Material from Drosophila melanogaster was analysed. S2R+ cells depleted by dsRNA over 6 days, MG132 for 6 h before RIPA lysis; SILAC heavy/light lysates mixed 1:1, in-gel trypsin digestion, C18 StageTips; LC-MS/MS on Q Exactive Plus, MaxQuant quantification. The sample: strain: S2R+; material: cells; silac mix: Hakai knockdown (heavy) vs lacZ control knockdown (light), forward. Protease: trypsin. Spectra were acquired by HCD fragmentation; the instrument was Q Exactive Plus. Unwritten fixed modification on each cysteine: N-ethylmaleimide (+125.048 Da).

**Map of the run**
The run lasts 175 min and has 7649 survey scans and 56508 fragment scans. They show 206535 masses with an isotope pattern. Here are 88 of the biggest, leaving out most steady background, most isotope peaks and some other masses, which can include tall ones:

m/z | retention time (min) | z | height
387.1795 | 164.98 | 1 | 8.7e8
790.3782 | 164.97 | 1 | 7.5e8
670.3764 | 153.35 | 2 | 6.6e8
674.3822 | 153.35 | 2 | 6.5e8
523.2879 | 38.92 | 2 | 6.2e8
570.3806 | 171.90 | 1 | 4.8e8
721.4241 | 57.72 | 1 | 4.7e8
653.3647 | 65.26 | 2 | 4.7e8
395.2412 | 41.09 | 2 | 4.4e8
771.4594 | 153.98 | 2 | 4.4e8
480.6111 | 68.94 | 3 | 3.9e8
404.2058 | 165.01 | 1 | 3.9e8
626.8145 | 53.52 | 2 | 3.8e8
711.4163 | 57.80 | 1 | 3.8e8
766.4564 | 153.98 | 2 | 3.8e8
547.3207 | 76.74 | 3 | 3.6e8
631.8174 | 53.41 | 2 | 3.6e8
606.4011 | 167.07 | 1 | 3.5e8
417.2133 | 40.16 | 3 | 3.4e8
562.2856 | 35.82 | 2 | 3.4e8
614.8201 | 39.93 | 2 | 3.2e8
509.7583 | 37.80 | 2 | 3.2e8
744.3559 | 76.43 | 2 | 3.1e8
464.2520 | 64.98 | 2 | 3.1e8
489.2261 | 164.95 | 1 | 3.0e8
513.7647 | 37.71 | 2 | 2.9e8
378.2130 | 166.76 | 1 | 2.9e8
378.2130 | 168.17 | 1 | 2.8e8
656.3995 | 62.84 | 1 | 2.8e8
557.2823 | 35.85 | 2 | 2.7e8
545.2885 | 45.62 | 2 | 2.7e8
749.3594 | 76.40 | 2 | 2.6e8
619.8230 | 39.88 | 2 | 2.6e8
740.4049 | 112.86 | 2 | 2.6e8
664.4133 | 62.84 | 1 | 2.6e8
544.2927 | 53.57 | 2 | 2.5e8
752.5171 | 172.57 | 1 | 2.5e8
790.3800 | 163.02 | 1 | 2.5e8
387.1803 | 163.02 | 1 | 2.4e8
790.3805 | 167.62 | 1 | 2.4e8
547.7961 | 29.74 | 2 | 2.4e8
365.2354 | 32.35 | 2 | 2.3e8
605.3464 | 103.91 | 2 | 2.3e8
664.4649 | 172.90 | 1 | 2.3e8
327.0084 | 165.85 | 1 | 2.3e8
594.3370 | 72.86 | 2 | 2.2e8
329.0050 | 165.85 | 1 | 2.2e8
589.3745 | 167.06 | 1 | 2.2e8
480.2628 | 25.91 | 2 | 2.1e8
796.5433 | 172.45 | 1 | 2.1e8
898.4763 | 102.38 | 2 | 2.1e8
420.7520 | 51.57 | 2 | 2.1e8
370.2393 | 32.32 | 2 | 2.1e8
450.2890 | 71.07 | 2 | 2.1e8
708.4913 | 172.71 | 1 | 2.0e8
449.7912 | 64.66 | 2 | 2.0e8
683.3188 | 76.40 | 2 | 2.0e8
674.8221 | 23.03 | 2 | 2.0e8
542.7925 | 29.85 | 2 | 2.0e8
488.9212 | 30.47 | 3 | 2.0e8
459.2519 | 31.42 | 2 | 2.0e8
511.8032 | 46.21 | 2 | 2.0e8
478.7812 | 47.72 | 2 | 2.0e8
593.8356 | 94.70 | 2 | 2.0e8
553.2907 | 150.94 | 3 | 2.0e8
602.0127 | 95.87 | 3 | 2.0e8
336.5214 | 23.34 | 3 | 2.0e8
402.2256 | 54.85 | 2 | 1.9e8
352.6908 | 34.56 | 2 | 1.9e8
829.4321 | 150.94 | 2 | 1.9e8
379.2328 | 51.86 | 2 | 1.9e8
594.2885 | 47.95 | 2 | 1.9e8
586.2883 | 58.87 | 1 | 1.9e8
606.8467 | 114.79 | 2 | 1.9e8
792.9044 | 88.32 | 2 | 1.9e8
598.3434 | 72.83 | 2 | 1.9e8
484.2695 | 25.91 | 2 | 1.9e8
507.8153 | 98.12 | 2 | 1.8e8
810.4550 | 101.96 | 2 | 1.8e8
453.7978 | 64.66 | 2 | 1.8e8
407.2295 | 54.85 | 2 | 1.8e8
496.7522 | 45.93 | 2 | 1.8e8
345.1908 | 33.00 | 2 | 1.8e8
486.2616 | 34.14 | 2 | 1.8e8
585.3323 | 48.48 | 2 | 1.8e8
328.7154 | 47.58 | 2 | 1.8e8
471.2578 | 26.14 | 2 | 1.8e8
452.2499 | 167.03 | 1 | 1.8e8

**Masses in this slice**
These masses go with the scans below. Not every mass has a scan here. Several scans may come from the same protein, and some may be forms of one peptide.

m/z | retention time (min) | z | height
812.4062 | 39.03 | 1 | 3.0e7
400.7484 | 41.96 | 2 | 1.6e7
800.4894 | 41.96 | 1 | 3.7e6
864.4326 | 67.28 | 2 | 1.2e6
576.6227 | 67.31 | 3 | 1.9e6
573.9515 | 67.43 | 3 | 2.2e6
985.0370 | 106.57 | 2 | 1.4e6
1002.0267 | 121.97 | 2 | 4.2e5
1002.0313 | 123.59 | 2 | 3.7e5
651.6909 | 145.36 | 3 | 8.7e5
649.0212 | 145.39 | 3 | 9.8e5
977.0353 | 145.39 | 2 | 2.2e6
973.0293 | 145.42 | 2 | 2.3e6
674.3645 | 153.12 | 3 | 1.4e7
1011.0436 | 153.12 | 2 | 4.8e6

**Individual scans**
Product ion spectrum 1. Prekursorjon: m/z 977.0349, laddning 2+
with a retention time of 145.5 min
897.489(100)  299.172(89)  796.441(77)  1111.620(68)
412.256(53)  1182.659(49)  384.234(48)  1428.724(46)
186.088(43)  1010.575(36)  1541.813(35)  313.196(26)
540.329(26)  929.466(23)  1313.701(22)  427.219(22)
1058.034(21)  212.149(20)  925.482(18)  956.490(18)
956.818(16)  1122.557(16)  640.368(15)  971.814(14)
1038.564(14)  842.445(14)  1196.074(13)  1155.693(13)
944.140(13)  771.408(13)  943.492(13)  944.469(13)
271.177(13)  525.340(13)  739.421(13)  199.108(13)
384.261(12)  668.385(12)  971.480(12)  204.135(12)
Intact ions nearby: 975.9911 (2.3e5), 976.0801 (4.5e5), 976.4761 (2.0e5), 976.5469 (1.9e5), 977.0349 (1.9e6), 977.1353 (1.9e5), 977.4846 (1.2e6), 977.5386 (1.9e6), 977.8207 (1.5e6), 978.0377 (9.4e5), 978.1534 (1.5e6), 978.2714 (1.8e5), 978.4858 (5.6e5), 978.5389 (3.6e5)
Peak assignments: 186.088 (b2); 212.149 (y2); 271.177 (a3); 299.172 (b3); 313.196 (y3); 384.234 (y4); 384.261 (a4); 412.256 (b4); 525.340 (b5); 540.329 (y6); 640.368 (b6); 668.385 (y7); 739.421 (y8); 771.408 (b7); 796.441 (y9); 842.445 (b8); 897.489 (y10); 925.482 (b9-H2O); 943.492 (b9); 1010.575 (y11); 1038.564 (b10-H2O); 1111.620 (y12); 1182.659 (y13); 1313.701 (y14); 1428.724 (y15); 1541.813 (y16)
Leading candidate: ANIILDMATLTGAQGVATGK(+8.01) (confident, 99%)

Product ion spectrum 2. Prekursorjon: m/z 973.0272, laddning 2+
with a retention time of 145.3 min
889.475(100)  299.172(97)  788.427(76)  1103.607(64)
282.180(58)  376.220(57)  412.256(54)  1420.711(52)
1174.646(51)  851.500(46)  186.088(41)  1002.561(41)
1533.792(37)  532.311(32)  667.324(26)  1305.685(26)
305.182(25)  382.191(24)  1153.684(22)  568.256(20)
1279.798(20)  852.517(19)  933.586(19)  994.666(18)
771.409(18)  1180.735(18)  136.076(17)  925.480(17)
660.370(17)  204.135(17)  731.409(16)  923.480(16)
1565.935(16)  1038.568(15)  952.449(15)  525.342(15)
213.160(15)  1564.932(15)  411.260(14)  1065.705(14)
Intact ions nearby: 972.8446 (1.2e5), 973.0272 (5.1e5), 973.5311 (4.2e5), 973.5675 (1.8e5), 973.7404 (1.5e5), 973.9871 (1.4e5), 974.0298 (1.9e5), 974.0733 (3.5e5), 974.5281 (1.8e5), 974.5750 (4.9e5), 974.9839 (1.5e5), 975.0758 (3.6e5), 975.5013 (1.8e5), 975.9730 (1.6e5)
Against scan 1, this peptide measures about 8.02 Da lighter. Recurring here: scan 1's b2, b3, b4, b5 and b7. Shifted by that mass: scan 1's y2 to 204.135, y3 to 305.182, y4 to 376.220, y6 to 532.311, y7 to 660.370.
Peak assignments: 186.088 (b2); 204.135 (y2); 299.172 (b3); 305.182 (y3); 376.220 (y4); 412.256 (b4); 525.342 (b5); 532.311 (y6); 660.370 (y7); 731.409 (y8); 771.409 (b7); 788.427 (y9); 889.475 (y10); 925.480 (b9-H2O); 1002.561 (y11); 1038.568 (b10-H2O); 1103.607 (y12); 1174.646 (y13); 1305.685 (y14); 1420.711 (y15); 1533.792 (y16)
Leading candidate: ANIILDMATLTGAQGVATGK (confident, 99%)

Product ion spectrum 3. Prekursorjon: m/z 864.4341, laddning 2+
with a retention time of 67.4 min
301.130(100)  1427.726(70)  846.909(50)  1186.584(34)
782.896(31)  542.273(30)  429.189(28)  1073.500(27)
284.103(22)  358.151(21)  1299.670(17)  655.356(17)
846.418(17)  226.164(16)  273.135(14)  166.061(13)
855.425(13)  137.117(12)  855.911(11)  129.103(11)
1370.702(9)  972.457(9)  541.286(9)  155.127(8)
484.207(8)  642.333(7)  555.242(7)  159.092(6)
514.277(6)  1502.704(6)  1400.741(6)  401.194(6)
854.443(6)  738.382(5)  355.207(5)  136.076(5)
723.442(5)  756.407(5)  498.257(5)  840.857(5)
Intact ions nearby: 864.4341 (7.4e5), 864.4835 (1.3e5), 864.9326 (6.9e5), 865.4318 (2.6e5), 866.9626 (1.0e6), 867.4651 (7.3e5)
Peak assignments: 136.076 (imm(Y)); 137.117 (y1-H2O); 155.127 (y1); 159.092 (imm(W)); 226.164 (y2); 273.135 (a2); 301.130 (b2); 355.207 (y3); 358.151 (b3); 401.194 (a4); 429.189 (b4); 514.277 (a5); 541.286 (y4); 542.273 (b5); 642.333 (y5); 655.356 (b6); 756.407 (b7); 782.896 (y14(2+)); 855.425 (p-H2O(2+)); 855.911 (p-NH3(2+)); 972.457 (y8); 1073.500 (y9); 1186.584 (y10); 1299.670 (y11); 1370.702 (y12); 1427.726 (y13); 1502.704 (b13)
Leading candidate: YHGAILTNSETWEAK(+8.01) (confident, 99%)

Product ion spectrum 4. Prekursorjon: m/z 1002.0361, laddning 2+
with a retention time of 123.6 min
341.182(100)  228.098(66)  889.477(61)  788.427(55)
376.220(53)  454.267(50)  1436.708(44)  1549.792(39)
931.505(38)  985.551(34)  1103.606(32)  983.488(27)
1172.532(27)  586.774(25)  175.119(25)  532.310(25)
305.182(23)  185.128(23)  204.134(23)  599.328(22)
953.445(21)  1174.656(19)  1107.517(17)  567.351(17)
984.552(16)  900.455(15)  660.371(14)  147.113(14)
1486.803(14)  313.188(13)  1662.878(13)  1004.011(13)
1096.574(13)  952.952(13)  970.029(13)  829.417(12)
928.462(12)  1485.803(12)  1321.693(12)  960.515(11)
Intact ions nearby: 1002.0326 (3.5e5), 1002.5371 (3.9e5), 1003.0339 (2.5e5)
Against scan 2, the neutral mass is about 58.02 Da heavier. Shared peaks include that scan's y3, y4, y6, y7, y9, y10, y12 and y13. Moved by the same mass: that scan's b7 to 829.417.
Peak assignments: 147.113 (y1); 204.134 (y2); 228.098 (b2); 305.182 (y3); 313.188 (a3); 341.182 (b3); 376.220 (y4); 454.267 (b4); 532.310 (y6); 567.351 (b5); 660.371 (y7); 788.427 (y9); 829.417 (b7); 889.477 (y10); 900.455 (b8); 970.029 (p-CH4SO(2+)); 983.488 (b9-H2O); 984.552 (y11-H2O); 1096.574 (b10-H2O); 1103.606 (y12); 1174.656 (y13); 1321.693 (y14); 1436.708 (y15); 1485.803 (y16-CH4SO); 1486.803 (y16-CH4SO 13C); 1549.792 (y16); 1662.878 (y17)
Leading candidate: (+42.01)-ANIILDM(+15.99)ATLTGAQGVATGK (leaning, 80%) or none of these (doubtful, 20%)

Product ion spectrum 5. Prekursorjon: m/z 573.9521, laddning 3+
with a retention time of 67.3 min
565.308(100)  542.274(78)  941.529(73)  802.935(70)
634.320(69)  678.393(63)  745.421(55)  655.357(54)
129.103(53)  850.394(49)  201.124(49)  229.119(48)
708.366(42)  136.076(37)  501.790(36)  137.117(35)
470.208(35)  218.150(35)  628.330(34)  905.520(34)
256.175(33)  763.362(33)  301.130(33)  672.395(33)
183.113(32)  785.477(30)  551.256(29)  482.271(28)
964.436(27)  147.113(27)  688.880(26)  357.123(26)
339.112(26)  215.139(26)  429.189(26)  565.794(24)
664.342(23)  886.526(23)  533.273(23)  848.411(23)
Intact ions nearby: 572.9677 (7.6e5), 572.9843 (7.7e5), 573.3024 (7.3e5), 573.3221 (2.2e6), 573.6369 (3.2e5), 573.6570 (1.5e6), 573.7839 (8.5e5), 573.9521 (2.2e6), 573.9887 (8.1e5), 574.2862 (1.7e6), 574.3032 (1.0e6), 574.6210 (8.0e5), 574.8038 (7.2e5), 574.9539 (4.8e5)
Relative to scan 3, this peptide measures about 8.02 Da lighter. Recurring here: that scan's b2, b4, b5 and b6. Moved by the same mass: that scan's y1 to 147.113, y2 to 218.150, y4 to 533.273, y5 to 634.320, y8 to 964.436.
Peak assignments: 129.103 (y1-H2O); 136.076 (imm(Y)); 147.113 (y1); 201.124 (y2-NH3); 218.150 (y2); 301.130 (b2); 429.189 (b4); 533.273 (y4); 542.274 (b5); 634.320 (y5); 655.357 (b6); 763.362 (y6); 850.394 (y7); 964.436 (y8)
Leading candidate: YHGAILTNSETWEAK (confident, 99%)

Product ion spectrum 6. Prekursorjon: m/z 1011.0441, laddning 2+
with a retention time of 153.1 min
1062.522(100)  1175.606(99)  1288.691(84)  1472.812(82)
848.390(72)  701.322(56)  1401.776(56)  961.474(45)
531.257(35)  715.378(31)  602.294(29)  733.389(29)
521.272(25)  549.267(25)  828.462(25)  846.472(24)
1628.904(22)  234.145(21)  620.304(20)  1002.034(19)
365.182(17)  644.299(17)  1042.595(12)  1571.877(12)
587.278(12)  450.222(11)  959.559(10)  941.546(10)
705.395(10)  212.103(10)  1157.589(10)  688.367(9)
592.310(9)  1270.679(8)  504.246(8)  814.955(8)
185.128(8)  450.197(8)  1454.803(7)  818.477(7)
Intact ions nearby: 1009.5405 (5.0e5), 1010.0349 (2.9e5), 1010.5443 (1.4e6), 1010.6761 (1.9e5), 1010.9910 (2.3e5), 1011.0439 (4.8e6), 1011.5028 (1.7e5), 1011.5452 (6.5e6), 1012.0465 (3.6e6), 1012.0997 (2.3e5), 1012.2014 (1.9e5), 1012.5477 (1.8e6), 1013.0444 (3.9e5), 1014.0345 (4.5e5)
Peak assignments: 185.128 (int AL); 212.103 (b3-H2O); 234.145 (y2); 450.197 (b5); 450.222 (y4); 521.272 (a6); 531.257 (b6-H2O); 549.267 (b6); 587.278 (y5); 592.310 (a7); 602.294 (b7-H2O); 620.304 (b7); 644.299 (y6); 701.322 (y7); 705.395 (a8); 715.378 (b8-H2O); 733.389 (b8); 814.955 (y16(2+)); 818.477 (a9); 828.462 (b9-H2O); 846.472 (b9); 848.390 (y8); 941.546 (b10-H2O); 959.559 (b10); 961.474 (y9); 1002.034 (p-H2O(2+)); 1042.595 (b11-H2O); 1062.522 (y10); 1157.589 (y11-H2O); 1175.606 (y11); 1270.679 (y12-H2O); 1288.691 (y12); 1401.776 (y13); 1454.803 (y14-H2O); 1472.812 (y14); 1628.904 (y16)
Leading candidate: ATGYGVALLLTLFGGHTDSK (confident, 99%)

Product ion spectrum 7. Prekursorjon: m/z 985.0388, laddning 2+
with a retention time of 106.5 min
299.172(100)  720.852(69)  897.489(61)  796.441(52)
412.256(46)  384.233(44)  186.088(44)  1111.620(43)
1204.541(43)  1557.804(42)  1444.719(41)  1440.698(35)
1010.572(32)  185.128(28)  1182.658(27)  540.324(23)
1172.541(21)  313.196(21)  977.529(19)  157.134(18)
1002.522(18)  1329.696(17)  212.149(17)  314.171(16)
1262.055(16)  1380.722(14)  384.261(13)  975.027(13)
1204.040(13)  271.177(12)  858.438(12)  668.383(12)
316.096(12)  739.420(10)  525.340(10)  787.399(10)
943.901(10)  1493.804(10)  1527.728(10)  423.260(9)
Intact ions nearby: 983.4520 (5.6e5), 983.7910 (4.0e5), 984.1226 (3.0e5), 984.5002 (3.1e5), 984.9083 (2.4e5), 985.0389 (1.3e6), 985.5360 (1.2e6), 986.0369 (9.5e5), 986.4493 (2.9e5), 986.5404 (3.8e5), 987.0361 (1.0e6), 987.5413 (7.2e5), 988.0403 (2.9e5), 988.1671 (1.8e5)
Compared with scan 1, the neutral mass is about 16.01 Da heavier. The peaks in common include scan 1's y6, y7, y8, y9, y10, y11, y12 and y13. Shifted by that mass: scan 1's b7 to 787.399, b8 to 858.438, y14 to 1329.696, y15 to 1444.719, y16 to 1557.804.
Peak assignments: 186.088 (b2); 212.149 (y2); 271.177 (a3); 299.172 (b3); 313.196 (y3); 384.233 (y4); 384.261 (a4); 412.256 (b4); 525.340 (b5); 540.324 (y6); 668.383 (y7); 739.420 (y8); 787.399 (b7); 796.441 (y9); 858.438 (b8); 897.489 (y10); 1010.572 (y11); 1111.620 (y12); 1182.658 (y13); 1329.696 (y14); 1380.722 (y15-CH4SO); 1444.719 (y15); 1493.804 (y16-CH4SO); 1557.804 (y16)
Leading candidate: ANIILDM(+15.99)ATLTGAQGVATGK(+8.01) (fairly confident, 90%)

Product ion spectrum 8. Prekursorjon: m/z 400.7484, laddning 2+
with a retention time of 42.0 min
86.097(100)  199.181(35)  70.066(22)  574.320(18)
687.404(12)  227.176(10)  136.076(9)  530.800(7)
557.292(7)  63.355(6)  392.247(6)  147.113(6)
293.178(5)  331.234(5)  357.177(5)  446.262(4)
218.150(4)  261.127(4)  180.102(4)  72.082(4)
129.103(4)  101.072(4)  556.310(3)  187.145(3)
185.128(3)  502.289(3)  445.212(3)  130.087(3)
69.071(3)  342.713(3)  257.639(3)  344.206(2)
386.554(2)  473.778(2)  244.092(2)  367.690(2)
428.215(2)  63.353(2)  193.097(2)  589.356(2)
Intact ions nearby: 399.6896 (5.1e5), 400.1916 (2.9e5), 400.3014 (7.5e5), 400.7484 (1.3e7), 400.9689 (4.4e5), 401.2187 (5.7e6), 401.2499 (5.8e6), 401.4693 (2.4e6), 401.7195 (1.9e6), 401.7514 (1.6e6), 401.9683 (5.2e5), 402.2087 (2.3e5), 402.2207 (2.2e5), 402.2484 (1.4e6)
Peak assignments: 86.097 (imm(L/I)); 101.072 (imm(Q)); 129.103 (y1-H2O); 130.087 (y1-NH3); 147.113 (y1); 185.128 (int IA); 199.181 (a2); 218.150 (y2); 227.176 (b2); 244.092 (int QD); 331.234 (y3); 344.206 (y6(2+)); 357.177 (int LQD); 428.215 (int QDIA); 446.262 (y4); 556.310 (y5-H2O); 557.292 (y5-NH3); 574.320 (y5); 687.404 (y6)
Leading candidate: ILQDIAK (fairly confident, 90%) or LLQDLAK (doubtful, 5%)
Mass alone cannot separate the I and L versions.

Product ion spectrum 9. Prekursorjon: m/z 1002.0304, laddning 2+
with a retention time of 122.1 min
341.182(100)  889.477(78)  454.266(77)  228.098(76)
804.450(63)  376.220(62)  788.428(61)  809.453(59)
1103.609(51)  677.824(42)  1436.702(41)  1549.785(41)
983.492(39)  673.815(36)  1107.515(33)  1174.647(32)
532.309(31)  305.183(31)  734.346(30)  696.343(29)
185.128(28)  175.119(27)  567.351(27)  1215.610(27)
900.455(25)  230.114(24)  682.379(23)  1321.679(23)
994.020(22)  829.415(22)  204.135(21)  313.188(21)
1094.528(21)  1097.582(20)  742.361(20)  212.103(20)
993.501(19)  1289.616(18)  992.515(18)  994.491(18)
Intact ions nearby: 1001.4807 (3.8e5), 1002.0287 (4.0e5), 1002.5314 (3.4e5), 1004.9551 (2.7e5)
Compared with scan 2, this peptide measures about 58.01 Da heavier. Shared peaks include scan 2's y2, y3, y4, y6, y9, y10, y12 and y13. Shifted by that mass: that scan's b7 to 829.415.
Peak assignments: 204.135 (y2); 212.103 (int TGA-H2O); 228.098 (b2); 230.114 (int TGA); 305.183 (y3); 313.188 (a3); 341.182 (b3); 376.220 (y4); 454.266 (b4); 532.309 (y6); 567.351 (b5); 682.379 (b6); 788.428 (y9); 829.415 (b7); 889.477 (y10); 900.455 (b8); 983.492 (b9-H2O); 1103.609 (y12); 1174.647 (y13); 1321.679 (y14); 1436.702 (y15); 1549.785 (y16)
Leading candidate: (+42.01)-ANIILDM(+15.99)ATLTGAQGVATGK (fairly confident, 85%) or none of these (doubtful, 15%)

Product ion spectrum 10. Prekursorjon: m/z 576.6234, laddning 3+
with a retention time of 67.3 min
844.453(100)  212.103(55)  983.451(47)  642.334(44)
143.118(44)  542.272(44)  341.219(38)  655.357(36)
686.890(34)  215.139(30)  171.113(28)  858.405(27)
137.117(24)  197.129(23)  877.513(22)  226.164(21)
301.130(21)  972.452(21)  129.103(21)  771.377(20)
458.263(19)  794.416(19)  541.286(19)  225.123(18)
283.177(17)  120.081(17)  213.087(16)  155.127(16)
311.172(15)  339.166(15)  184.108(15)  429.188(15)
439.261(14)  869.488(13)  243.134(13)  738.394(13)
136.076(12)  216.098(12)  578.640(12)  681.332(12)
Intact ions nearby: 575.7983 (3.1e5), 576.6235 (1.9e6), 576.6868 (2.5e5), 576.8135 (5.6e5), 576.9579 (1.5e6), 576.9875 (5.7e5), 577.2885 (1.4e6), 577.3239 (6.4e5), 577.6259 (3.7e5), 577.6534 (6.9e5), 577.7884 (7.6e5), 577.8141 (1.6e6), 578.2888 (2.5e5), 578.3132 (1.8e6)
Same neutral mass as scan 3, in a different charge state and at about the same time. The peaks in common include scan 3's b4, b5, b6, y1, y2, y4, y5 and y8.
Peak assignments: 136.076 (imm(Y)); 137.117 (y1-H2O); 155.127 (y1); 226.164 (y2); 301.130 (b2); 429.188 (b4); 541.286 (y4); 542.272 (b5); 642.334 (y5); 655.357 (b6); 738.394 (b7-H2O); 771.377 (y6); 858.405 (y7); 972.452 (y8)
Leading candidate: YHGAILTNSETWEAK(+8.01) (confident, 99%)

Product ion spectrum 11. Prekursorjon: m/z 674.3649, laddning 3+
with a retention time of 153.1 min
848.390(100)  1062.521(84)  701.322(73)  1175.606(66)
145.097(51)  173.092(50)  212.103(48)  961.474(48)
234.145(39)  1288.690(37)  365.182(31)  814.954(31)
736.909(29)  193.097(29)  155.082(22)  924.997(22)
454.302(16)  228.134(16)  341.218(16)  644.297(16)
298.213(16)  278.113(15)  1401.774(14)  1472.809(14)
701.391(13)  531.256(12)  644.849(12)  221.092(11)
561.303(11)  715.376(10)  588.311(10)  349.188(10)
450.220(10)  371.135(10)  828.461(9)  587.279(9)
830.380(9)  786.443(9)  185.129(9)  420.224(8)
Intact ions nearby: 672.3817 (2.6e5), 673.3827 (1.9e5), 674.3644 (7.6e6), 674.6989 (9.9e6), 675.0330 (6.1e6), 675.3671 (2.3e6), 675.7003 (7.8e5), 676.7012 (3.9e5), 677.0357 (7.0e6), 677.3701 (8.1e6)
Same neutral mass as scan 6, at another charge and at about the same time. Recurring here: scan 6's y8, y9, y10, y11, y12, y13, y14 and y16(2+).
Peak assignments: 145.097 (a2); 155.082 (b2-H2O); 173.092 (b2); 185.129 (int AL); 193.097 (int GY-CO); 212.103 (b3-H2O); 221.092 (int GY); 228.134 (int GVA); 234.145 (y2); 278.113 (int GYG); 298.213 (int ALL); 341.218 (int GVAL); 450.220 (y4); 531.256 (b6-H2O); 587.279 (y5); 588.311 (y11(2+)); 644.297 (y6); 644.849 (y12(2+)); 701.322 (y7); 701.391 (y13(2+)); 715.376 (b8-H2O); 736.909 (y14(2+)); 814.954 (y16(2+)); 828.461 (b9-H2O); 830.380 (y8-H2O); 848.390 (y8); 924.997 (y18(2+)); 961.474 (y9); 1062.521 (y10); 1175.606 (y11); 1288.690 (y12); 1401.774 (y13); 1472.809 (y14)
Leading candidate: ATGYGVALLLTLFGGHTDSK (confident, 99%)

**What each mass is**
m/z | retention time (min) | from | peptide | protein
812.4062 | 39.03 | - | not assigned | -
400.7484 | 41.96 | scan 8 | ILQDIAK | Map60
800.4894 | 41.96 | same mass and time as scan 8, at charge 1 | ILQDIAK | Map60
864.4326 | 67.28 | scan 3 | YHGAILTNSETWEAK(+8.01) | grsm
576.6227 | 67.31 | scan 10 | YHGAILTNSETWEAK(+8.01) | grsm
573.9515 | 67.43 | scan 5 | YHGAILTNSETWEAK | grsm
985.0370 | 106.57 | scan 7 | ANIILDM(+15.99)ATLTGAQGVATGK(+8.01) | grsm
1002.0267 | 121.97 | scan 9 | (+42.01)-ANIILDM(+15.99)ATLTGAQGVATGK | grsm
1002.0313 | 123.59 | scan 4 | (+42.01)-ANIILDM(+15.99)ATLTGAQGVATGK (uncertain) | grsm, if the peptide is right
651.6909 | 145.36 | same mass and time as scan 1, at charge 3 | ANIILDMATLTGAQGVATGK(+8.01) | grsm
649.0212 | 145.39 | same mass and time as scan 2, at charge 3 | ANIILDMATLTGAQGVATGK | grsm
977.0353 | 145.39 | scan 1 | ANIILDMATLTGAQGVATGK(+8.01) | grsm
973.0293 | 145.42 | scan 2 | ANIILDMATLTGAQGVATGK | grsm
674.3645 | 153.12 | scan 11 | ATGYGVALLLTLFGGHTDSK | grsm
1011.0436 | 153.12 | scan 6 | ATGYGVALLLTLFGGHTDSK | grsm

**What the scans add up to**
- Scans 1, 2, 3, 5, 6, 7, 9, 10 and 11: 3 peptides of Putative cytoplasmic aminopeptidase (grsm, Q9NHV8). These scans cover residues 406-440 and 519-538 of its 558 residues. Scan 4 may belong here too.